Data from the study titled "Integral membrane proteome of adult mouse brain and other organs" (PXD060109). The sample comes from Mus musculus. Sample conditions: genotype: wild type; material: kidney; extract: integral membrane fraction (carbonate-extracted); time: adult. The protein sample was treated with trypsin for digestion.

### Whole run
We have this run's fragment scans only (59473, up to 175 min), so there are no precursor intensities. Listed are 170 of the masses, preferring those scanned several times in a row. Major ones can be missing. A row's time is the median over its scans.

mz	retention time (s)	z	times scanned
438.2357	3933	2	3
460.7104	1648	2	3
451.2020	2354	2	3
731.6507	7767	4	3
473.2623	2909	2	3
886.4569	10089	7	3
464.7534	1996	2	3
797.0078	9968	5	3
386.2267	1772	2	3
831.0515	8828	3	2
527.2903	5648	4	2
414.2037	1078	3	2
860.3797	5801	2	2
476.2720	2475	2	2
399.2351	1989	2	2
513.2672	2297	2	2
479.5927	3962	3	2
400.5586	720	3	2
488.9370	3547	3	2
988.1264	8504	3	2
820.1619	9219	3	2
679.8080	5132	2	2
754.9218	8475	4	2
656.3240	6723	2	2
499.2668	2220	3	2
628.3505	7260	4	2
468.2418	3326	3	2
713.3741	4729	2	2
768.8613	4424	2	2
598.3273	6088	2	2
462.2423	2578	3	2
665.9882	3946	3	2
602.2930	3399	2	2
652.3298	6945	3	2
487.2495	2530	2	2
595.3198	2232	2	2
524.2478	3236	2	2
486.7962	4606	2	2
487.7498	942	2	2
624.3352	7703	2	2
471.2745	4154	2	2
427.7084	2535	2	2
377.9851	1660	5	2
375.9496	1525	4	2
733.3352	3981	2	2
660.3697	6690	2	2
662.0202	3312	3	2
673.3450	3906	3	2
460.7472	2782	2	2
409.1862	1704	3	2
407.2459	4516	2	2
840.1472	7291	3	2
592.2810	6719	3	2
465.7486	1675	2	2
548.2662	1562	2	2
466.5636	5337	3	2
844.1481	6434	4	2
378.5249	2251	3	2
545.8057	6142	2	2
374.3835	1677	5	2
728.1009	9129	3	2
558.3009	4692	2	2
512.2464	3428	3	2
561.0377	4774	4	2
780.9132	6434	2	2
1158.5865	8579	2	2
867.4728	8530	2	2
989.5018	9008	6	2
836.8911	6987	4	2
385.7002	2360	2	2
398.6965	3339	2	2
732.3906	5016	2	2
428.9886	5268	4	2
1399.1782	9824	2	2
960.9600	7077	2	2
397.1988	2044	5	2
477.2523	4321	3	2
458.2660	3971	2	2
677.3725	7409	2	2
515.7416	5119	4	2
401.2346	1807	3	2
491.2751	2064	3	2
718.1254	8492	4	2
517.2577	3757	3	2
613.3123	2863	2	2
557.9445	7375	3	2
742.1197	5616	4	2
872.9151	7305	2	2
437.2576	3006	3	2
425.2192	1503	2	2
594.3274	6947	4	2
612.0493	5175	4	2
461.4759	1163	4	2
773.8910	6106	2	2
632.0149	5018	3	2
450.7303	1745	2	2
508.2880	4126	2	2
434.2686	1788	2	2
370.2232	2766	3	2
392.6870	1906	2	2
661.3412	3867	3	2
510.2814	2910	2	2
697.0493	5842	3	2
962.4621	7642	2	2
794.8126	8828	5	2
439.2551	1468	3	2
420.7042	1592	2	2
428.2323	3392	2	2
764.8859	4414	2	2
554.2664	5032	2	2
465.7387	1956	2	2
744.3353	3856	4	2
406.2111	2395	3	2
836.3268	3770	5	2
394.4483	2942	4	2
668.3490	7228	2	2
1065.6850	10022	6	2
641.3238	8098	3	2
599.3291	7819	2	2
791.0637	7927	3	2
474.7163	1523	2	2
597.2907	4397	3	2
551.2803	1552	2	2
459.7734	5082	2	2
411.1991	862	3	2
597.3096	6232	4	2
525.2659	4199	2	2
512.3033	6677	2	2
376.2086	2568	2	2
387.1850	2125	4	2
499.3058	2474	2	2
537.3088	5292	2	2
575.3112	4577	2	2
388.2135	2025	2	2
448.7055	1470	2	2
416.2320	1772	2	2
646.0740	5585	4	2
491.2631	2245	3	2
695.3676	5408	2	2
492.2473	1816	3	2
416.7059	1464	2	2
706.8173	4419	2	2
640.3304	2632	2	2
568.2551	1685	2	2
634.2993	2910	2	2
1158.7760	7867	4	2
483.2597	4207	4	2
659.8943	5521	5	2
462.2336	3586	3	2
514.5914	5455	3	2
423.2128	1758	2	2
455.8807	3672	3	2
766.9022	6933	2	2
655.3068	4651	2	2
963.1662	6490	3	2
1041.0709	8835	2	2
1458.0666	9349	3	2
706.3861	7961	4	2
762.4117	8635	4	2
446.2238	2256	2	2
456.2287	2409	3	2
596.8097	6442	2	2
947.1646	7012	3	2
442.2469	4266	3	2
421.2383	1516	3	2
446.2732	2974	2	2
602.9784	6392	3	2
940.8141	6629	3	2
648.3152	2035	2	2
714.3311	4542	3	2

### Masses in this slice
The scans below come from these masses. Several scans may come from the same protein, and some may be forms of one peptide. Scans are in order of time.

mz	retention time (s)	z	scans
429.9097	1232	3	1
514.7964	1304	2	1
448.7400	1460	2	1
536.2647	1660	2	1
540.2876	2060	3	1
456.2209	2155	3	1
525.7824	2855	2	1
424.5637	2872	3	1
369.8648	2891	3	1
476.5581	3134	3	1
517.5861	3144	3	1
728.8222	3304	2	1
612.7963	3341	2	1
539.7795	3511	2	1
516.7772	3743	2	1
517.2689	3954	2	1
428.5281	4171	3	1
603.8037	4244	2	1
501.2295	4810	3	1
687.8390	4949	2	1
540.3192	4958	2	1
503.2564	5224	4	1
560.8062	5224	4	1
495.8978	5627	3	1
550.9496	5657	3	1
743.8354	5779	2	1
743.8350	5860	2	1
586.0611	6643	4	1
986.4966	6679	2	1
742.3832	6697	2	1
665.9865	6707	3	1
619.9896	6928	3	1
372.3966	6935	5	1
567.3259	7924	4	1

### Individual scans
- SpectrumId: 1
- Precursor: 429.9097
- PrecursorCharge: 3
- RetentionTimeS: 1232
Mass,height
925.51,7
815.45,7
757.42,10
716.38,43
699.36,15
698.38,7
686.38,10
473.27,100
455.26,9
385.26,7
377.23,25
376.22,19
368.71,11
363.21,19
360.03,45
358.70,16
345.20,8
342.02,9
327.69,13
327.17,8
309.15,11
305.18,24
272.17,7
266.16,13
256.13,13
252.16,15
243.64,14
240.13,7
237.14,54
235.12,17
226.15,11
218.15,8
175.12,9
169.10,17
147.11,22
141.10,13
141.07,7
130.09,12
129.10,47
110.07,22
Putative IDs:
- KPHPAAGGVPASAK [0.99]
Protein: Alpha-2B adrenergic receptor (Adra2b, P30545)
Assignments:
110.07	imm. H
129.10	y1-H2O
130.09	y1-NH3
141.10	internal PA-CO
147.11	y1
169.10	internal PA
218.15	y2
226.15	b2
235.12	internal PH
237.14	y5²⁺
240.13	internal PAA
256.13	internal PAS
266.16	b5²⁺
305.18	y3
327.17	internal PASA
345.20	b3-H2O
358.70	b8²⁺
363.21	b3
376.22	y4
455.26	y5-H2O
473.27	y5
686.38	y8
698.38	b8-H2O
699.36	b8-NH3
716.38	b8
757.42	y9
815.45	b9
925.51	y11

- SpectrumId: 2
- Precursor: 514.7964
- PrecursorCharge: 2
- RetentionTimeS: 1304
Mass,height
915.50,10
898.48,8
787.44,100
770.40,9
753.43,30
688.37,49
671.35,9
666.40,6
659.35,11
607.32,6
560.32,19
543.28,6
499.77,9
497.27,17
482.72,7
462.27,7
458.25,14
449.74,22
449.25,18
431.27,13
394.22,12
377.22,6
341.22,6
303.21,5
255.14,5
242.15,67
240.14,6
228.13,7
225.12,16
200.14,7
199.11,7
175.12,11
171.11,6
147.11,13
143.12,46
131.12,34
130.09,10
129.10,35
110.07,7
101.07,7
Putative IDs:
- LQVQEQRK [0.99]
Protein: Transmembrane protein 9B (Tmem9b, Q9JJR8) (or a close relative)
Assignments:
101.07	imm. Q
129.10	y1-H2O
130.09	y1-NH3
147.11	y1
200.14	internal QV-CO
225.12	b2-NH3
228.13	internal QV
242.15	b2
303.21	y2
341.22	b3
394.22	y6²⁺
431.27	y3
449.25	y7-H2O²⁺
449.74	y7-NH3²⁺
458.25	y7²⁺
543.28	y4-NH3
560.32	y4
671.35	y5-NH3
688.37	y5
787.44	y6
898.48	y7-NH3
915.50	y7

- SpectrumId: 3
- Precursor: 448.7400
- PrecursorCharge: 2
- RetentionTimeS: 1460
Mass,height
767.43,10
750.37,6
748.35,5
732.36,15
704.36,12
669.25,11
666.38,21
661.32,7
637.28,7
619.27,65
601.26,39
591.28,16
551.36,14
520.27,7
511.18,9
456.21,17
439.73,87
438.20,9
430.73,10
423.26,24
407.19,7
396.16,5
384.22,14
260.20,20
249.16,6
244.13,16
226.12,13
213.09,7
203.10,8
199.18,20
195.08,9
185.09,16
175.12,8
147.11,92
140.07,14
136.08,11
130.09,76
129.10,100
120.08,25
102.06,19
Putative IDs:
- ETDKYIK [0.98]
Protein: Syntaxin-7 (Stx7, O70439)
Assignments:
102.06	a1
129.10	y1-H2O
130.09	y1-NH3
136.08	imm. Y
147.11	y1
203.10	a2
213.09	b2-H2O
244.13	internal DK
260.20	y2
384.22	y6²⁺
407.19	internal DKY
423.26	y3
439.73	parent-H2O²⁺
456.21	b4-H2O
520.27	internal DKYI
551.36	y4
619.27	b5-H2O
637.28	b5
666.38	y5
732.36	b6-H2O
750.37	b6
767.43	y6

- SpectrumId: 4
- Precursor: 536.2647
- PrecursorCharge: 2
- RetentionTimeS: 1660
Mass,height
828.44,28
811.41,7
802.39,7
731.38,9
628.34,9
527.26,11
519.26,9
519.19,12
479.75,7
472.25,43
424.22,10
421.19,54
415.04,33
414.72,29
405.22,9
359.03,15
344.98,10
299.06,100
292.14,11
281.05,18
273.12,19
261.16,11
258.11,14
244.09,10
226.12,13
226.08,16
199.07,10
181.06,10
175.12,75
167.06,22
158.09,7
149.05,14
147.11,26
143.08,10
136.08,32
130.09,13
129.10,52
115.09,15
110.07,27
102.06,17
Putative IDs:
- ENPGHIYNK [0.99]
Protein: Transmembrane protein 9B (Tmem9b, Q9JJR8)
Assignments:
102.06	a1
110.07	imm. H
129.10	y1-H2O
130.09	y1-NH3
136.08	imm. Y
147.11	y1
226.08	b2-H2O
244.09	b2
261.16	y2
292.14	internal PGH
405.22	internal PGHI
414.72	y7²⁺
424.22	y3
527.26	parent-H2O²⁺
731.38	y6
811.41	y7-NH3
828.44	y7

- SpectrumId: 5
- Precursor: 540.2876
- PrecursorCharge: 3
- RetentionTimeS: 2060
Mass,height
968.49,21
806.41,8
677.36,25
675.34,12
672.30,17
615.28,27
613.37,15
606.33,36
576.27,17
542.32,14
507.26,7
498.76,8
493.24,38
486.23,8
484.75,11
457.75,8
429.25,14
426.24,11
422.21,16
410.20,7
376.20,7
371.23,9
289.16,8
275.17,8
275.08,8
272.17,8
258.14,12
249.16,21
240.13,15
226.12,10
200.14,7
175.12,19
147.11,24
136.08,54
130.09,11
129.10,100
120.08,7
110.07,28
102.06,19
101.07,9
Putative IDs:
- KLEKAENEALAM(+15.99)QK [0.99]
Protein: B-cell receptor-associated protein 31 (Bcap31, Q61335)
Assignments:
101.07	imm. Q
102.06	imm. E
129.10	y1-H2O
130.09	y1-NH3
147.11	y1
258.14	y2-NH3
275.17	y2
371.23	b3
422.21	y3
429.25	y4-CH4SO
493.24	y4
498.76	b9-NH3²⁺
507.26	b9²⁺
542.32	y5-CH4SO
606.33	y5
613.37	y6-CH4SO
677.36	y6
806.41	y7

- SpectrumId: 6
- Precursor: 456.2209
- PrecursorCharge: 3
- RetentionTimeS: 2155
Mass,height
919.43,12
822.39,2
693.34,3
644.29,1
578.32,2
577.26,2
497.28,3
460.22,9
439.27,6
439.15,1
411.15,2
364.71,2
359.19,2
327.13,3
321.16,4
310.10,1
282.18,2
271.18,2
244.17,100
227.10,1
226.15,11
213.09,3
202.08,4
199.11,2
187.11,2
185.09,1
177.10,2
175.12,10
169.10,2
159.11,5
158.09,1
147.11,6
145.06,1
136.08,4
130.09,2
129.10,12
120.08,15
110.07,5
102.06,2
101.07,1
Putative IDs:
- VSGGFPEDSSKEK [0.99]
Protein: Syntaxin-7 (Stx7, O70439)
Assignments:
102.06	imm. E
120.08	imm. F
129.10	y1-H2O
130.09	y1-NH3
147.11	y1
159.11	a2
169.10	b2-H2O
187.11	b2
202.08	internal SGG
460.22	y8²⁺
578.32	y5
644.29	internal PEDSSK
693.34	y6
822.39	y7
919.43	y8

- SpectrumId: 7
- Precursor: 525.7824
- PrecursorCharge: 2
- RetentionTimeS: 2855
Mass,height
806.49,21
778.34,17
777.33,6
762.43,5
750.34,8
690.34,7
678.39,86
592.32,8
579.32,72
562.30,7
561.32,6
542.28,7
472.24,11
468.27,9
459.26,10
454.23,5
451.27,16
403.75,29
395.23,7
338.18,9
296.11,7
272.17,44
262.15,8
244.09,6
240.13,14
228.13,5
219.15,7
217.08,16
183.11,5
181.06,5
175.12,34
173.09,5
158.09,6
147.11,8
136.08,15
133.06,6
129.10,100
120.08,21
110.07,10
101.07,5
Putative IDs:
- DEKVQLYR [0.99]
Protein: Cytochrome c oxidase subunit 4 isoform 1, mitochondrial (Cox4i1, P19783)
Assignments:
101.07	imm. Q
136.08	imm. Y
158.09	y1-NH3
175.12	y1
217.08	a2
228.13	internal VQ
338.18	y2
395.23	y6-NH3²⁺
403.75	y6²⁺
451.27	y3
454.23	b4-H2O
459.26	y7-H2O²⁺
468.27	y7²⁺
472.24	b4
562.30	y4-NH3
579.32	y4
678.39	y5
806.49	y6

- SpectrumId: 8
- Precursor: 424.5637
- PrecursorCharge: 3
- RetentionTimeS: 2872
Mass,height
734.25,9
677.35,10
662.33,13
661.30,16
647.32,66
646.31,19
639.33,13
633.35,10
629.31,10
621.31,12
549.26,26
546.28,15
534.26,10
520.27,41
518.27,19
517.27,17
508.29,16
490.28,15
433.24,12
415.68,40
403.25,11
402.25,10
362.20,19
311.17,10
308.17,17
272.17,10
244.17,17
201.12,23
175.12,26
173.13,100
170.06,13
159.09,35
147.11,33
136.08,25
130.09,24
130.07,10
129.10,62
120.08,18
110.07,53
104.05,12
Putative IDs:
- VAHVTMLSASQK [0.99]
Protein: Cytochrome c oxidase subunit 4 isoform 1, mitochondrial (Cox4i1, P19783)
Assignments:
104.05	imm. M
110.07	imm. H
129.10	y1-H2O
130.09	y1-NH3
147.11	y1
308.17	b3
362.20	y3
433.24	y4
490.28	b5-H2O
508.29	b5
520.27	y5
621.31	b6-H2O
633.35	y6
639.33	b6

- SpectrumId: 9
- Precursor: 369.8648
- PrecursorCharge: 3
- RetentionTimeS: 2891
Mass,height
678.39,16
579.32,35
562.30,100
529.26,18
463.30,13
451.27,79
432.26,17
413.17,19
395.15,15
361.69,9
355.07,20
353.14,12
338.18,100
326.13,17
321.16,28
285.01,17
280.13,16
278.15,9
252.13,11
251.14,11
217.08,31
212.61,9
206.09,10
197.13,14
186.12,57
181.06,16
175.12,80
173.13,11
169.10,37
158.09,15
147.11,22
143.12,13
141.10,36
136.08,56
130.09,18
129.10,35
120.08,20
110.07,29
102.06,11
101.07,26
Compared with scan 7, the neutral mass is about 57.02 Da heavier. The peaks in common include scan 7's y1, y2, y3, y4 and y5. Shifted by that mass, divided by the ion's charge: that scan's b4 to 529.26, y6²⁺ to 432.26.
Putative IDs:
- DEK(+57.02)VQLYR [0.80]
- (+57.02)-DEKVQLYR [0.05]
The peaks do not settle the modification site.
Protein: Cytochrome c oxidase subunit 4 isoform 1, mitochondrial (Cox4i1, P19783)
Assignments, taking the likeliest candidate:
101.07	imm. Q
102.06	imm. E
136.08	imm. Y
158.09	y1-NH3
175.12	y1
217.08	a2
321.16	y2-NH3
338.18	y2
413.17	b3-NH3
432.26	y6²⁺
451.27	y3
529.26	b4
562.30	y4-NH3
579.32	y4
678.39	y5

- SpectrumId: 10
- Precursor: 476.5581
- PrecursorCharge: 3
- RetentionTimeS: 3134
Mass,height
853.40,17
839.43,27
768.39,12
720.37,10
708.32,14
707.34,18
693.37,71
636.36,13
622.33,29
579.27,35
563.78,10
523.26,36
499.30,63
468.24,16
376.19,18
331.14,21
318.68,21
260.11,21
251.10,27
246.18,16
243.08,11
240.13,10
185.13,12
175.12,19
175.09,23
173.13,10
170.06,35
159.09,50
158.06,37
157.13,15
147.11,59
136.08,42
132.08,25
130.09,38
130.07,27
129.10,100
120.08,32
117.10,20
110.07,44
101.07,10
Putative IDs:
- WDYDKNEW(+15.99)KK [0.35]
Protein: Cytochrome c oxidase subunit 4 isoform 1, mitochondrial (Cox4i1, P19783), if the peptide is right
Assignments:
129.10	y1-H2O
130.09	y1-NH3
136.08	imm. Y
147.11	y1
159.09	imm. W
563.78	y8²⁺
720.37	y5

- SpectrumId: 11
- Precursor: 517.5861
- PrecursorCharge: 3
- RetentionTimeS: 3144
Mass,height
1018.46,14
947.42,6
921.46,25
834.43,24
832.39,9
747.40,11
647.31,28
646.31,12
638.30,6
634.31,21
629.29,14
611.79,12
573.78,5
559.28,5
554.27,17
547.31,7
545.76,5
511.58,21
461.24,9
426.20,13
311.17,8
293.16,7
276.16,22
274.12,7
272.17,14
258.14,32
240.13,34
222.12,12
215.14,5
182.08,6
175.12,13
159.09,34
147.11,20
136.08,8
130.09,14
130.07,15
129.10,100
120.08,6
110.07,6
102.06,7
Putative IDs:
- EKADWSSLSRDEK [0.99]
Protein: Cytochrome c oxidase subunit 4 isoform 1, mitochondrial (Cox4i1, P19783)
Assignments:
102.06	a1
129.10	y1-H2O
130.09	y1-NH3
147.11	y1
159.09	imm. W
240.13	b2-H2O
258.14	b2
274.12	internal WS
276.16	y2
311.17	b3-H2O
426.20	b4-H2O
461.24	y8²⁺
511.58	parent-H2O³⁺
545.76	y9-NH3²⁺
554.27	y9²⁺
611.79	y10²⁺
629.29	b11-H2O²⁺
634.31	y5
638.30	b11²⁺
647.31	y11²⁺
747.40	y6
834.43	y7
921.46	y8

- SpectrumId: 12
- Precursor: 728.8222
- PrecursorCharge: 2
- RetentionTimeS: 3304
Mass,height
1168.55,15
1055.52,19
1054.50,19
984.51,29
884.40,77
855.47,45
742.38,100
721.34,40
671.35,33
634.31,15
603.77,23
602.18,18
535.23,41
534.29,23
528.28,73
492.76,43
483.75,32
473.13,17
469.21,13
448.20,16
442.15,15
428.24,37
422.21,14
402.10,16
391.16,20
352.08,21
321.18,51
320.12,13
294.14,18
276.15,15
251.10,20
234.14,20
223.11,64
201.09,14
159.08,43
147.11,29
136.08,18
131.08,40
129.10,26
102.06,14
Putative IDs:
- SYC(+47.98)AEIAHNVSSK [0.90]
Protein: Large ribosomal subunit protein eL32 (Rpl32, P62911)
Assignments:
102.06	imm. E
129.10	y1-H2O
136.08	imm. Y
147.11	y1
201.09	internal AE
223.11	a2
234.14	y2
251.10	b2
321.18	y3
352.08	internal C(+47.98)AE
402.10	b3
422.21	internal AHNV
428.24	y8²⁺
473.13	b4
483.75	y9-H2O²⁺
492.76	y9²⁺
528.28	y10²⁺
534.29	y5
602.18	b5
603.77	y11²⁺
671.35	y6
742.38	y7
855.47	y8
984.51	y9

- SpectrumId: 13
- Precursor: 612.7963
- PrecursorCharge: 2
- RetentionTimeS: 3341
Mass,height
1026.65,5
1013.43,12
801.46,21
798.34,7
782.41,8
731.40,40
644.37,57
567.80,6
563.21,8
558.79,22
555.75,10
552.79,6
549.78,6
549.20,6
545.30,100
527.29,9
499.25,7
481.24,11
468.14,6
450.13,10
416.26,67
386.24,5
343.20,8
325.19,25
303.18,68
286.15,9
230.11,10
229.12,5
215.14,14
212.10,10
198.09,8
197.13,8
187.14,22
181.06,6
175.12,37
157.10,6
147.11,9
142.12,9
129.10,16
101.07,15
Putative IDs:
- ITQC(+47.98)SVEIQR [0.90]
Protein: Syntaxin-7 (Stx7, O70439)
Assignments:
101.07	imm. Q
175.12	y1
187.14	a2
197.13	b2-H2O
212.10	internal TQ-H2O
215.14	b2
229.12	internal VE
230.11	internal TQ
286.15	y2-NH3
303.18	y2
325.19	b3-H2O
343.20	b3
416.26	y3
468.14	internal TQC(+47.98)S
527.29	y4-H2O
545.30	y4
563.21	b5-H2O
644.37	y5
731.40	y6

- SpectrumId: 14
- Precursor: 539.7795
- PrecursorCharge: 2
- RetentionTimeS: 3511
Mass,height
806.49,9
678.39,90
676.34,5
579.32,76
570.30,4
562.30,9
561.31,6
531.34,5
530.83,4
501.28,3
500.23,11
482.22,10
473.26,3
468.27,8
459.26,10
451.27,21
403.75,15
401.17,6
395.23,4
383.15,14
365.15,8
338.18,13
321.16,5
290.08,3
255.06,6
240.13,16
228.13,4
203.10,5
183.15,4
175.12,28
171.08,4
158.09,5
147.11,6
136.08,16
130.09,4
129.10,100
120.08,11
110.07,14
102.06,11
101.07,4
Compared with scan 7, this peptide measures about 27.99 Da heavier. Recurring here: scan 7's y1, y2, y3, y4, y5, y6, y6²⁺ and y7²⁺. Moved by the same mass: that scan's b4 to 500.23.
Putative IDs:
- (+27.99)-DEKVQLYR [0.90]
Protein: Cytochrome c oxidase subunit 4 isoform 1, mitochondrial (Cox4i1, P19783)
Assignments:
101.07	imm. Q
102.06	imm. E
136.08	imm. Y
158.09	y1-NH3
175.12	y1
228.13	internal VQ
255.06	b2-H2O
321.16	y2-NH3
338.18	y2
383.15	b3-H2O
395.23	y6-NH3²⁺
401.17	b3
403.75	y6²⁺
451.27	y3
459.26	y7-H2O²⁺
468.27	y7²⁺
482.22	b4-H2O
500.23	b4
561.31	y4-H2O
562.30	y4-NH3
579.32	y4
678.39	y5
806.49	y6

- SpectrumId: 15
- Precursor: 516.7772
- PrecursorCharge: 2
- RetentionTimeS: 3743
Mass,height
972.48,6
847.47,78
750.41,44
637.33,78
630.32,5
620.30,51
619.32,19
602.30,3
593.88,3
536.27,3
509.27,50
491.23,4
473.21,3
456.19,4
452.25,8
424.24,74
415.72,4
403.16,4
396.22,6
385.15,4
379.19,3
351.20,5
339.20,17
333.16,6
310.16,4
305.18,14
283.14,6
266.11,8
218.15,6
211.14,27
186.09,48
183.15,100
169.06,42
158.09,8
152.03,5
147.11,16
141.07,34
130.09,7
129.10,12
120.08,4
Putative IDs:
- ANPIQGFSAK [0.99]
Protein: Cytochrome c oxidase subunit 4 isoform 1, mitochondrial (Cox4i1, P19783)
Assignments:
120.08	imm. F
129.10	y1-H2O
130.09	y1-NH3
147.11	y1
158.09	a2
169.06	b2-NH3
183.15	internal PI-CO
186.09	b2
211.14	internal PI
218.15	y2
266.11	b3-NH3
283.14	b3
305.18	y3
310.16	y6-H2O²⁺
333.16	internal QGF
339.20	internal PIQ
379.19	b4-NH3
396.22	b4
415.72	y8-NH3²⁺
424.24	y8²⁺
452.25	y4
509.27	y5
619.32	y6-H2O
620.30	y6-NH3
630.32	internal PIQGFS
637.33	y6
750.41	y7
847.47	y8

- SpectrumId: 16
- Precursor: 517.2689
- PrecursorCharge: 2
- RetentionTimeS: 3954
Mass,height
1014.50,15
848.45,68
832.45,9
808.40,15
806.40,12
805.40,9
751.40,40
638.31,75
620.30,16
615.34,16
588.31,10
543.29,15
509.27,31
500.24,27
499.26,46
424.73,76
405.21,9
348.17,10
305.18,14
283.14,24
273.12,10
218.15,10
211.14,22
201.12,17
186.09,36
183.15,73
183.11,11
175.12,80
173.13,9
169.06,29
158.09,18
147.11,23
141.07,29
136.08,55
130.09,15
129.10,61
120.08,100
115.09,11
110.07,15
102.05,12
Relative to scan 15, the neutral mass is about 0.98 Da heavier. Recurring here: scan 15's b2, b3, y1, y2, y3 and y5. Shifted by that mass, divided by the ion's charge: scan 15's y6 to 638.31, y7 to 751.40, y8 to 848.45, y8²⁺ to 424.73.
Putative IDs:
- ANPIQ(+0.98)GFSAK [0.99]
Protein: Cytochrome c oxidase subunit 4 isoform 1, mitochondrial (Cox4i1, P19783)
Assignments:
120.08	imm. F
129.10	y1-H2O
130.09	y1-NH3
147.11	y1
158.09	a2
169.06	b2-NH3
183.15	internal PI-CO
186.09	b2
201.12	y2-NH3
211.14	internal PI
218.15	y2
283.14	b3
305.18	y3
424.73	y8²⁺
509.27	y5
620.30	y6-H2O
638.31	y6
751.40	y7
848.45	y8

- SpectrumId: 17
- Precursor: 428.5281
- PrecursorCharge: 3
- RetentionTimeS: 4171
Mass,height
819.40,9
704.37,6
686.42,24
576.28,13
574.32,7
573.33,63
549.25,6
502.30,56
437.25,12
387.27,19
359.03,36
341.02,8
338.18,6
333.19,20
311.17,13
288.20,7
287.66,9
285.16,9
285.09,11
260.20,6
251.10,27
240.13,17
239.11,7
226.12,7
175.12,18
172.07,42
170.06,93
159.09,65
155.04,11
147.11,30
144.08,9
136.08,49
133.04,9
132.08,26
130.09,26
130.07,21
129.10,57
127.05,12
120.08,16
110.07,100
Putative IDs:
- WDYDKNEWK [0.99]
Protein: Cytochrome c oxidase subunit 4 isoform 1, mitochondrial (Cox4i1, P19783)
Assignments:
129.10	y1-H2O
130.09	y1-NH3
136.08	imm. Y
147.11	y1
159.09	imm. W
333.19	y2
549.25	y8²⁺
576.28	y4
704.37	y5
819.40	y6

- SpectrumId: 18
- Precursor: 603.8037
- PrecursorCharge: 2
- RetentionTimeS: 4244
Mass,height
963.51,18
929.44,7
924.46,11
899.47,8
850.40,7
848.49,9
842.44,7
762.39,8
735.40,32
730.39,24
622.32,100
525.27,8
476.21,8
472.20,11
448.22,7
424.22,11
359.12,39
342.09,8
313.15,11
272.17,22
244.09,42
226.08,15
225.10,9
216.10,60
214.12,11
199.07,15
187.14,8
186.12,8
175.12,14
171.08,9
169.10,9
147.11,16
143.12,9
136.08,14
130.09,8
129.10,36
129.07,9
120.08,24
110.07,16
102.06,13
Putative IDs:
- NEDIIPTNYK [0.99]
Protein: Peroxisomal membrane protein PMP34 (Slc25a17, O70579)
Assignments:
102.06	imm. E
129.10	y1-H2O
130.09	y1-NH3
136.08	imm. Y
147.11	y1
216.10	a2
226.08	b2-H2O
244.09	b2
313.15	internal PTN
342.09	b3-NH3
359.12	b3
424.22	y3
472.20	b4
476.21	internal PTNY
525.27	y4
622.32	y5
735.40	y6
848.49	y7
963.51	y8

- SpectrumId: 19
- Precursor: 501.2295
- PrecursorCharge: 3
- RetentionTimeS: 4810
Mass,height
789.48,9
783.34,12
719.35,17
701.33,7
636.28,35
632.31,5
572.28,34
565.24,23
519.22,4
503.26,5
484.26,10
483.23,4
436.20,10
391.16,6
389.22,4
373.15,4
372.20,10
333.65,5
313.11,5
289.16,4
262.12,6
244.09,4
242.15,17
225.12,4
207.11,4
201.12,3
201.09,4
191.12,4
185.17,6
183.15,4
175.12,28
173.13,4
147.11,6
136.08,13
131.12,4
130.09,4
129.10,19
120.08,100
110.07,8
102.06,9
Putative IDs:
- IQFNESFAEM(+15.99)NR [0.99]
Protein: Cytochrome c oxidase subunit 4 isoform 1, mitochondrial (Cox4i1, P19783)
Assignments:
102.06	imm. E
120.08	imm. F
175.12	y1
201.09	internal AE
225.12	b2-NH3
242.15	b2
244.09	internal NE
262.12	internal FN
289.16	y2
372.20	y3-CH4SO
373.15	internal FNE-H2O
389.22	b3
391.16	internal FNE
436.20	y3
503.26	b4
519.22	internal QFNE
565.24	y4
572.28	y5-CH4SO
632.31	b5
636.28	y5
701.33	b6-H2O
719.35	b6
783.34	y6

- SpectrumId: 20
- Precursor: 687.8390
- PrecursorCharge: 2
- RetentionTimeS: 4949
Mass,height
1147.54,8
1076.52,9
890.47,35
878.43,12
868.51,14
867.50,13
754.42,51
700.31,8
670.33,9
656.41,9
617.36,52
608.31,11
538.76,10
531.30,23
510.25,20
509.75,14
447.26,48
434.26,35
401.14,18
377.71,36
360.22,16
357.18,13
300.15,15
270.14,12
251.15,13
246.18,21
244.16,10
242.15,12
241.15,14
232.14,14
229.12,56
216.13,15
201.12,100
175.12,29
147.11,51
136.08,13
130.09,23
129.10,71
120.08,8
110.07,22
Putative IDs:
- DLAGC(+47.98)IHGLSNVK [0.90]
Protein: Isocitrate dehydrogenase [NADP], mitochondrial (Idh2, P54071)
Assignments:
110.07	imm. H
129.10	y1-H2O
130.09	y1-NH3
147.11	y1
201.12	a2
229.12	b2
242.15	internal LAG
246.18	y2
251.15	internal IH
300.15	b3
357.18	b4
360.22	y3
377.71	y7²⁺
434.26	y8²⁺
447.26	y4
509.75	y9²⁺
617.36	y6
754.42	y7
867.50	y8
868.51	y8+i

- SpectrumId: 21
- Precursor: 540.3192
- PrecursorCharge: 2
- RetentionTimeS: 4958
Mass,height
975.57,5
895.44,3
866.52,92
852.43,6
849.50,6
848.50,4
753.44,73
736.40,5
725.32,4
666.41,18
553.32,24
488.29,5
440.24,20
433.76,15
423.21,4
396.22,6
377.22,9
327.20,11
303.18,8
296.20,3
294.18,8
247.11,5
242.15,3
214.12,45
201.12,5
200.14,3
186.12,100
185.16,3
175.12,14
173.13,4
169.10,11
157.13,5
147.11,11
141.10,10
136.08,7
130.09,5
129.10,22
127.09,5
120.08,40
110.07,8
Putative IDs:
- NVLSLLHQR [0.99]
Protein: Peroxisomal membrane protein PMP34 (Slc25a17, O70579)
Assignments:
110.07	imm. H
173.13	internal LS-CO
175.12	y1
186.12	a2
201.12	internal LS
214.12	b2
303.18	y2
327.20	b3
377.22	y6²⁺
396.22	b4-H2O
423.21	y3-NH3
433.76	y7²⁺
440.24	y3
553.32	y4
666.41	y5
736.40	y6-NH3
753.44	y6
848.50	y7-H2O
849.50	y7-NH3
866.52	y7

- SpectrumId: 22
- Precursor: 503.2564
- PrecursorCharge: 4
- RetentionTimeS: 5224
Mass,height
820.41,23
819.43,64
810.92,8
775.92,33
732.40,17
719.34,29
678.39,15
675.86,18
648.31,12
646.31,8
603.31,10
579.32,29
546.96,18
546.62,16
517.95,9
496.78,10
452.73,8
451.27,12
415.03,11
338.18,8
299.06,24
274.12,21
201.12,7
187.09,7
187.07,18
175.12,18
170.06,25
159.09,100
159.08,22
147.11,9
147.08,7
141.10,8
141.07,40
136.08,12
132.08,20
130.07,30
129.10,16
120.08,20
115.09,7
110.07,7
Relative to scan 7, the neutral mass is about 959.45 Da heavier. Recurring here: that scan's y1, y2, y3, y4 and y5.
Putative IDs:
- ADWSSLSRDEK(+57.02)VQLYR [0.50]
- ADWSSLSRDE(+57.02)KVQLYR [0.15]
- ADWSSLSRD(+57.02)EKVQLYR [0.10]
The peaks do not settle the modification site.
Protein: Cytochrome c oxidase subunit 4 isoform 1, mitochondrial (Cox4i1, P19783), if the peptide is right
Assignments, taking the likeliest candidate:
136.08	imm. Y
159.08	a2
159.09	imm. W
175.12	y1
187.07	b2
201.12	internal SL
274.12	internal WS
338.18	y2
451.27	y3
496.78	y7²⁺
546.62	y13³⁺
546.96	y13³⁺+i
579.32	y4
675.86	y10²⁺
678.39	y5
732.40	y11²⁺
775.92	y12²⁺
810.92	y13-NH3²⁺
819.43	y13²⁺

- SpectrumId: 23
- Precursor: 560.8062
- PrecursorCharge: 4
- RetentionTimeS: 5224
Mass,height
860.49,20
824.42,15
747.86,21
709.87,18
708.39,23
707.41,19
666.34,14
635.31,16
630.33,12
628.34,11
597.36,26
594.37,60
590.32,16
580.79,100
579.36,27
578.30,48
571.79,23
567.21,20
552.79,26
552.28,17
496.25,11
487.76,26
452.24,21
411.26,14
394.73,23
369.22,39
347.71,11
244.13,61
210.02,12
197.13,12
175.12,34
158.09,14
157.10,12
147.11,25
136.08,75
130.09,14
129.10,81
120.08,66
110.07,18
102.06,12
Putative IDs:
- VPTLVSPLSSVGEAN(+0.98)GHPKPPR [0.98]
Protein: Alpha-2B adrenergic receptor (Adra2b, P30545)
Assignments:
102.06	imm. E
110.07	imm. H
129.10	internal VG-CO
157.10	internal VG
158.09	y1-NH3
175.12	y1
197.13	b2
244.13	internal SVG
369.22	y3
394.73	y7²⁺
411.26	b4
452.24	y8²⁺
487.76	y9²⁺
552.28	y10²⁺
571.79	y11-H2O²⁺
579.36	b6-H2O
580.79	y11²⁺
594.37	y5
597.36	b6
630.33	y12²⁺

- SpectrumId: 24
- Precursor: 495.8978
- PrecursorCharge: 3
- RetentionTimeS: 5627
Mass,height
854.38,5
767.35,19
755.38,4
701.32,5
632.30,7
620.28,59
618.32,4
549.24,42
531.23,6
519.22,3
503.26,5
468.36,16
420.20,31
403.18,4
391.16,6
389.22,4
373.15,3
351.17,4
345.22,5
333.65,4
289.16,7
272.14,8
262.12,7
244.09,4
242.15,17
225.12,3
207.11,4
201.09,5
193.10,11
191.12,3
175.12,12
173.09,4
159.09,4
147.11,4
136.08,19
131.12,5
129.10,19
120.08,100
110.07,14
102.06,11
Compared with scan 19, this peptide measures about 16.00 Da lighter. Shared peaks include that scan's b2, b3, b4, b5, y1 and y2. Shifted by that mass: scan 19's y3 to 420.20, y4 to 549.24, y5 to 620.28, y6 to 767.35.
Putative IDs:
- IQFNESFAEMNR [0.99]
Protein: Cytochrome c oxidase subunit 4 isoform 1, mitochondrial (Cox4i1, P19783)
Assignments:
102.06	imm. E
120.08	imm. F
173.09	internal AE-CO
175.12	y1
201.09	internal AE
225.12	b2-NH3
242.15	b2
244.09	internal NE
262.12	internal FN
272.14	y2-NH3
289.16	y2
373.15	internal FNE-H2O
389.22	b3
391.16	internal FNE
403.18	y3-NH3
420.20	y3
503.26	b4
519.22	internal QFNE
531.23	y4-H2O
549.24	y4
620.28	y5
632.30	b5
701.32	b6-H2O
767.35	y6
854.38	y7

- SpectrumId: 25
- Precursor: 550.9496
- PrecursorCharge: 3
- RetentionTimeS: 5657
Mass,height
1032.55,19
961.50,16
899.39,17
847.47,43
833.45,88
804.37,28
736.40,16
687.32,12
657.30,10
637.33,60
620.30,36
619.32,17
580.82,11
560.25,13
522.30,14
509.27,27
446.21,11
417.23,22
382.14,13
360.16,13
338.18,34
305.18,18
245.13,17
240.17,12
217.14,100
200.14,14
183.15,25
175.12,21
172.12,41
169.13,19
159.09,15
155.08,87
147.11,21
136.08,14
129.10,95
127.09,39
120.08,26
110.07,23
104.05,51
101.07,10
Compared with scan 15, this peptide measures about 618.29 Da heavier. The peaks in common include that scan's y1, y3, y5, y6 and y8. Moved by the same mass: scan 15's b2 to 804.37 (b7 here).
Putative IDs:
- MLDMKANPIQGFSAK [0.99]
Protein: Cytochrome c oxidase subunit 4 isoform 1, mitochondrial (Cox4i1, P19783)
Assignments:
101.07	imm. Q
104.05	imm. M
120.08	imm. F
129.10	y1-H2O
147.11	y1
200.14	y2-H2O
217.14	a2
245.13	b2
305.18	y3
360.16	b3
446.21	internal DMKA
509.27	y5
580.82	y11²⁺
619.32	y6-H2O
620.30	y6-NH3
637.33	y6
804.37	b7
847.47	y8
961.50	y9
1032.55	y10

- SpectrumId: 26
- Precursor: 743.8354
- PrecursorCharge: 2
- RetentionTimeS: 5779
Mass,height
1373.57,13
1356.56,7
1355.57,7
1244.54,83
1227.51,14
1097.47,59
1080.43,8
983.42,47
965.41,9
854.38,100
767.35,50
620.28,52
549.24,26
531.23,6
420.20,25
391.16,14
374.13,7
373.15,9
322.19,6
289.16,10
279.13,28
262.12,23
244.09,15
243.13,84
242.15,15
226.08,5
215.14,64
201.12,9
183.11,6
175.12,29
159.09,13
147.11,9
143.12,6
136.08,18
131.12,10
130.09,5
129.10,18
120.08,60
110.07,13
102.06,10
Relative to scan 24, the neutral mass is about 0.98 Da heavier. Recurring here: scan 24's y1, y2, y3, y4, y5, y6 and y7. Moved by the same mass: that scan's b2 to 243.13.
Putative IDs:
- IQ(+0.98)FNESFAEMNR [0.99]
Protein: Cytochrome c oxidase subunit 4 isoform 1, mitochondrial (Cox4i1, P19783)
Assignments:
102.06	imm. E
120.08	imm. F
175.12	y1
215.14	a2
226.08	internal NE-H2O
243.13	b2
244.09	internal NE
262.12	internal FN
289.16	y2
391.16	internal Q(+0.98)FN
420.20	y3
531.23	y4-H2O
549.24	y4
620.28	y5
767.35	y6
854.38	y7
965.41	y8-H2O
983.42	y8
1080.43	y9-NH3
1097.47	y9
1227.51	y10-NH3
1244.54	y10
1355.57	y11-H2O
1356.56	y11-NH3
1373.57	y11

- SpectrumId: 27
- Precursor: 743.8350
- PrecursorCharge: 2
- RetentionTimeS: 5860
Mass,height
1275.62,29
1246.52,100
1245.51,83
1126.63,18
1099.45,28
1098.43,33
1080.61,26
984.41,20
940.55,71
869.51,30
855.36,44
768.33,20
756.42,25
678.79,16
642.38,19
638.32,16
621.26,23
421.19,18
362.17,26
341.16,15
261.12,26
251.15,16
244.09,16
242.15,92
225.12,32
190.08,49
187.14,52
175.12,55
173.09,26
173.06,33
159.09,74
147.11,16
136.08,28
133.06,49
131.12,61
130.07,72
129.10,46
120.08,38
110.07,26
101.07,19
Relative to scan 24, the neutral mass is about 0.98 Da heavier. Shared peaks include scan 24's b2 and y1. Moved by the same mass: that scan's y3 to 421.19, y5 to 621.26, y6 to 768.33, y7 to 855.36.
Putative IDs:
- IQFNESFAEMN(+0.98)R [0.98]
Protein: Cytochrome c oxidase subunit 4 isoform 1, mitochondrial (Cox4i1, P19783)
Assignments:
101.07	imm. Q
120.08	imm. F
175.12	y1
225.12	b2-NH3
242.15	b2
421.19	y3
621.26	y5
768.33	y6
855.36	y7
984.41	y8
1245.51	y10
1246.52	y10+i

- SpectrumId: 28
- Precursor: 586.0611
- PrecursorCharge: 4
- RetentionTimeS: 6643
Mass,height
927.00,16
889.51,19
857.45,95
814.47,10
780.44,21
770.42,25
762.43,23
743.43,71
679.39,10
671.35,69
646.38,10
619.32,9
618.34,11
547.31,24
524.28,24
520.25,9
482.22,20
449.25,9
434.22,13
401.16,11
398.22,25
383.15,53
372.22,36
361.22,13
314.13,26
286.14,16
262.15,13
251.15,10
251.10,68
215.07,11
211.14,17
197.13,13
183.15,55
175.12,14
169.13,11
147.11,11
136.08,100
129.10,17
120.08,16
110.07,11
Putative IDs:
- DYPLPDVAHVTMLSASQK(+57.02)ALK [0.35]
Protein: Cytochrome c oxidase subunit 4 isoform 1, mitochondrial (Cox4i1, P19783), if the peptide is right
Assignments:
110.07	imm. H
129.10	y1-H2O
136.08	imm. Y
147.11	y1
251.10	a2
286.14	internal DVA
520.25	internal PDVAH
618.34	y17³⁺
619.32	internal PDVAHV
762.43	y14-H2O²⁺
889.51	y8
927.00	y17²⁺

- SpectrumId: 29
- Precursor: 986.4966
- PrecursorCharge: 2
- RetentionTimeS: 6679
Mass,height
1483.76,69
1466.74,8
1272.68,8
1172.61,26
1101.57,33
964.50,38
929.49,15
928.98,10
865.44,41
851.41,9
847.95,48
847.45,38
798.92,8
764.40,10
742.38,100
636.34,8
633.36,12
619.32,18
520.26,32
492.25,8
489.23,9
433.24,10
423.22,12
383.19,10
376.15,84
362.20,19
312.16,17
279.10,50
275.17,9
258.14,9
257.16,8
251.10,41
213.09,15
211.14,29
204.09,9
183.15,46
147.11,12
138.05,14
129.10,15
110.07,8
Relative to scan 8, this peptide measures about 700.31 Da heavier. Shared peaks include scan 8's y1, y3, y4 and y6.
Putative IDs:
- DYPLPDVAHVTMLSASQK [0.99]
Protein: Cytochrome c oxidase subunit 4 isoform 1, mitochondrial (Cox4i1, P19783)
Assignments:
110.07	imm. H
129.10	y1-H2O
147.11	y1
183.15	internal PL-CO
211.14	internal PL
213.09	internal PD
251.10	a2
257.16	y2-H2O
258.14	y2-NH3
275.17	y2
279.10	b2
312.16	internal PDV
362.20	y3
376.15	b3
383.19	internal PDVA
423.22	internal PLPD
433.24	y4
489.23	b4
619.32	internal PDVAHV
633.36	y6
636.34	y12²⁺
742.38	y14²⁺
764.40	y7
798.92	y15²⁺
847.45	y16²⁺
847.95	y16²⁺+i
865.44	y8
928.98	y17²⁺
929.49	y17²⁺+i
1101.57	y10
1172.61	y11
1466.74	y14-NH3
1483.76	y14

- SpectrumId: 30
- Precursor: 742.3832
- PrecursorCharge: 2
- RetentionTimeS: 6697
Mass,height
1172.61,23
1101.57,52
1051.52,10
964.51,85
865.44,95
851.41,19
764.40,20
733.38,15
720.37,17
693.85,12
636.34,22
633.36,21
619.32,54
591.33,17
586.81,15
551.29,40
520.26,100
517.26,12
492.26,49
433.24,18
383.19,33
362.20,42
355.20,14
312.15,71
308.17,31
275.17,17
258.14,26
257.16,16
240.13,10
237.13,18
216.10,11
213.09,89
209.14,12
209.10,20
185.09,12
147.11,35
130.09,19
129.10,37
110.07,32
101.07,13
Against scan 8, the neutral mass is about 212.08 Da heavier. The peaks in common include scan 8's y1, y3, y4 and y6. Shifted by that mass: scan 8's b3 to 520.26 (b5 here), b5 to 720.37 (b7 here), b6 to 851.41 (b8 here).
Putative IDs:
- PDVAHVTMLSASQK [0.99]
Protein: Cytochrome c oxidase subunit 4 isoform 1, mitochondrial (Cox4i1, P19783)
Assignments:
101.07	imm. Q
110.07	imm. H
129.10	y1-H2O
130.09	y1-NH3
147.11	y1
185.09	a2
209.10	internal AH
209.14	internal HV-CO
213.09	b2
216.10	internal SQ
237.13	internal HV
257.16	y2-H2O
258.14	y2-NH3
275.17	y2
308.17	internal VAH
312.15	b3
355.20	a4
362.20	y3
383.19	b4
433.24	y4
492.26	a5
517.26	b10-H2O²⁺
520.26	b5
551.29	y10²⁺
586.81	y11²⁺
591.33	a6
619.32	b6
633.36	y6
636.34	y12²⁺
693.85	y13²⁺
720.37	b7
733.38	parent-H2O²⁺
764.40	y7
851.41	b8
865.44	y8
1051.52	b10
1101.57	y10
1172.61	y11

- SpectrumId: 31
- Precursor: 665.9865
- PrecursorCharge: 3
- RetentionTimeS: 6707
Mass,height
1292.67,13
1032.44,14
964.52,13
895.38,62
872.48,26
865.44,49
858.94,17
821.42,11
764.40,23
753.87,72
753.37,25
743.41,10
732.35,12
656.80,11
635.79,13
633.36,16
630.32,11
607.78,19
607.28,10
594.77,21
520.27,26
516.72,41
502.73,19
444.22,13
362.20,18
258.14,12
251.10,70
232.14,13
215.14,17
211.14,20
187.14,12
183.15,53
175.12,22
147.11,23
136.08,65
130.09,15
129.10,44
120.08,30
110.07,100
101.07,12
Putative IDs:
- DYPLPDVAHVTMLSASQK with an aluminium ion in place of three protons (+23.958 Da); the site is not settled [0.40]
Protein: Cytochrome c oxidase subunit 4 isoform 1, mitochondrial (Cox4i1, P19783), if the peptide is right
Assignments:
101.07	imm. Q
110.07	imm. H
129.10	y1-H2O
130.09	y1-NH3
136.08	imm. Y
147.11	y1
183.15	internal PL-CO
211.14	internal PL
251.10	a2
258.14	y2-NH3
362.20	y3
516.72	b9²⁺
520.27	y5
607.78	b11-H2O²⁺
633.36	y6
764.40	y7
865.44	y8
895.38	b8
964.52	y9
1032.44	b9

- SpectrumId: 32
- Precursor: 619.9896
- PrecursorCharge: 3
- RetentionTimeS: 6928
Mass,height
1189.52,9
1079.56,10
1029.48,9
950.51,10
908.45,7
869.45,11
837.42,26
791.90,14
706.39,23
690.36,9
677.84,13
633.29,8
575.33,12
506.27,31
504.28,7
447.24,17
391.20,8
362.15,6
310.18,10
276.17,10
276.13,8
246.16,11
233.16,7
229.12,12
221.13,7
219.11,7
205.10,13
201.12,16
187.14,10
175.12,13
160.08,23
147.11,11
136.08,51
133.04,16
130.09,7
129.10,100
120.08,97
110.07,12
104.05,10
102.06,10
Putative IDs:
- FKDIFQEIFDKHYK [0.99]
Protein: Isocitrate dehydrogenase [NADP], mitochondrial (Idh2, P54071)
Assignments:
102.06	imm. E
110.07	imm. H
120.08	imm. F
129.10	y1-H2O
130.09	y1-NH3
136.08	imm. Y
147.11	y1
201.12	internal DI-CO
229.12	internal DI
276.13	internal FQ
276.17	b2
310.18	y2
391.20	b3
447.24	y3
504.28	b4
575.33	y4
677.84	y10²⁺
690.36	y5
791.90	y12²⁺
837.42	y6
908.45	b7
950.51	y7
1079.56	y8

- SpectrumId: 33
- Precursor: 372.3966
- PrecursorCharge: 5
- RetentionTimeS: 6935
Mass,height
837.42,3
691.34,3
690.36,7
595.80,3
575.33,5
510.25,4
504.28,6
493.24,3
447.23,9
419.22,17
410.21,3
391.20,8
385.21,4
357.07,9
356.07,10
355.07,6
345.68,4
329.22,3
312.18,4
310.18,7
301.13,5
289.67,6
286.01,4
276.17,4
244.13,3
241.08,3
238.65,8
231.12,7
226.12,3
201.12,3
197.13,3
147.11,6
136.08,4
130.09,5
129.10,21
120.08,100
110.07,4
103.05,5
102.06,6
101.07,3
The same neutral mass as scan 32, in a different charge state and at about the same time. The peaks in common include scan 32's b3, b4, y1, y2, y3, y4, y5 and y6.
Putative IDs:
- FKDIFQEIFDKHYK [0.99]
Protein: Isocitrate dehydrogenase [NADP], mitochondrial (Idh2, P54071)
Assignments:
101.07	imm. Q
102.06	imm. E
110.07	imm. H
120.08	imm. F
129.10	y1-H2O
130.09	y1-NH3
136.08	imm. Y
147.11	y1
244.13	b4-NH3²⁺
276.17	b2
301.13	internal HY
310.18	y2
345.68	y5²⁺
391.20	b3
410.21	y6-H2O²⁺
419.22	y6²⁺
447.23	y3
504.28	b4
575.33	y4
595.80	y9-NH3²⁺
690.36	y5
837.42	y6

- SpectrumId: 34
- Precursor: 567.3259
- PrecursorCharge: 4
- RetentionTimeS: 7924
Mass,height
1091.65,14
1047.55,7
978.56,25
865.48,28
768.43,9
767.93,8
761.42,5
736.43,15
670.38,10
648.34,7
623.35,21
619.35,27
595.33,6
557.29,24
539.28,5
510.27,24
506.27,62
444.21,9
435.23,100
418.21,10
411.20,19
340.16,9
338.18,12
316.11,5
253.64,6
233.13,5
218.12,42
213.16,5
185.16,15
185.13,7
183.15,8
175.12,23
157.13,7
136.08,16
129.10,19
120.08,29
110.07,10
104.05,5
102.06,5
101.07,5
Putative IDs:
- TTHAVLLEIIKEEGLLAPYR [0.99]
Protein: Peroxisomal membrane protein PMP34 (Slc25a17, O70579)
Assignments:
102.06	imm. E
110.07	imm. H
136.08	imm. Y
157.13	internal LA-CO
175.12	y1
185.13	internal LA
185.16	internal VL-CO
213.16	internal VL
218.12	y3²⁺
253.64	y4²⁺
316.11	internal EEG
338.18	y2
340.16	b3
411.20	b4
418.21	y3-NH3
435.23	y3
444.21	internal KEEG
506.27	y4
510.27	b5
619.35	y5
623.35	b6
736.43	b7
767.93	b14²⁺
768.43	b14²⁺+i
865.48	b8
978.56	b9
1047.55	y9
1091.65	b10

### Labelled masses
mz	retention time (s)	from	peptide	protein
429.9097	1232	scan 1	KPHPAAGGVPASAK	Adra2b
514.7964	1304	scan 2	LQVQEQRK	Tmem9b (or a close relative)
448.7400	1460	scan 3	ETDKYIK	Stx7
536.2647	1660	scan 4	ENPGHIYNK	Tmem9b
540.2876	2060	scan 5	KLEKAENEALAM(+15.99)QK	Bcap31
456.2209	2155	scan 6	VSGGFPEDSSKEK	Stx7
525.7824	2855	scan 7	DEKVQLYR	Cox4i1
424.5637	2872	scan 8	VAHVTMLSASQK	Cox4i1
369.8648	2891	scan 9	DEK(+57.02)VQLYR (site uncertain)	Cox4i1
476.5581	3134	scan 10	WDYDKNEW(+15.99)KK (only a guess)	Cox4i1, if the peptide is right
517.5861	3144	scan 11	EKADWSSLSRDEK	Cox4i1
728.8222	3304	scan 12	SYC(+47.98)AEIAHNVSSK	Rpl32
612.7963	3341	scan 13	ITQC(+47.98)SVEIQR	Stx7
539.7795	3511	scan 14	(+27.99)-DEKVQLYR	Cox4i1
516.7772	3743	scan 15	ANPIQGFSAK	Cox4i1
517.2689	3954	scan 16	ANPIQ(+0.98)GFSAK	Cox4i1
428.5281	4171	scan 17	WDYDKNEWK	Cox4i1
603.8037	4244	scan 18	NEDIIPTNYK	Slc25a17
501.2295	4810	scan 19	IQFNESFAEM(+15.99)NR	Cox4i1
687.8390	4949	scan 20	DLAGC(+47.98)IHGLSNVK	Idh2
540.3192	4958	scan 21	NVLSLLHQR	Slc25a17
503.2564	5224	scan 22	ADWSSLSRDEK(+57.02)VQLYR (uncertain)	Cox4i1, if the peptide is right
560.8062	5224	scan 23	VPTLVSPLSSVGEAN(+0.98)GHPKPPR	Adra2b
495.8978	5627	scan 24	IQFNESFAEMNR	Cox4i1
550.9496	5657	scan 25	MLDMKANPIQGFSAK	Cox4i1
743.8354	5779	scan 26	IQ(+0.98)FNESFAEMNR	Cox4i1
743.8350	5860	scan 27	IQFNESFAEMN(+0.98)R	Cox4i1
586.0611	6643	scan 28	DYPLPDVAHVTMLSASQK(+57.02)ALK (only a guess)	Cox4i1, if the peptide is right
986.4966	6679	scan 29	DYPLPDVAHVTMLSASQK	Cox4i1
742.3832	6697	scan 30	PDVAHVTMLSASQK	Cox4i1
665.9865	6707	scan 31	DYPLPDVAHVTMLSASQK, carrying an aluminium ion in place of three protons (+23.958 Da) at an undetermined site (only a guess)	Cox4i1, if the peptide is right
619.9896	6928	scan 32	FKDIFQEIFDKHYK	Idh2
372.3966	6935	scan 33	FKDIFQEIFDKHYK	Idh2
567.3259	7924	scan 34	TTHAVLLEIIKEEGLLAPYR	Slc25a17

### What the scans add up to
- Scans 1 and 23: 2 peptides of Alpha-2B adrenergic receptor (Adra2b, P30545). These scans cover residues 225-260 of its 453 residues.
- Scans 2 and 4: 2 peptides of Transmembrane protein 9B (Tmem9b, Q9JJR8). These scans cover residues 52-60 and 182-189 of its 199 residues. 1 of the peptides could also come from a close relative.
- Scans 3, 6 and 13: 3 peptides of Syntaxin-7 (Stx7, O70439). These scans cover residues 25-34, 65-71 and 128-140 of its 261 residues.
- Scans 7, 8, 9, 11, 14, 15, 16, 17, 19, 24, 25, 26, 27, 29 and 30: 9 peptides of Cytochrome c oxidase subunit 4 isoform 1, mitochondrial (Cox4i1, P19783). These scans cover residues 43-60, 66-95 and 145-168 of its 169 residues. Scans 10, 22, 28 and 31 may belong here too.
- Scans 18, 21 and 34: 3 peptides of Peroxisomal membrane protein PMP34 (Slc25a17, O70579). These scans cover residues 47-66, 138-147 and 249-257 of its 307 residues.
- Scans 20, 32 and 33: 2 peptides of Isocitrate dehydrogenase [NADP], mitochondrial (Idh2, P54071). These scans cover residues 262-275 and 414-426 of its 452 residues.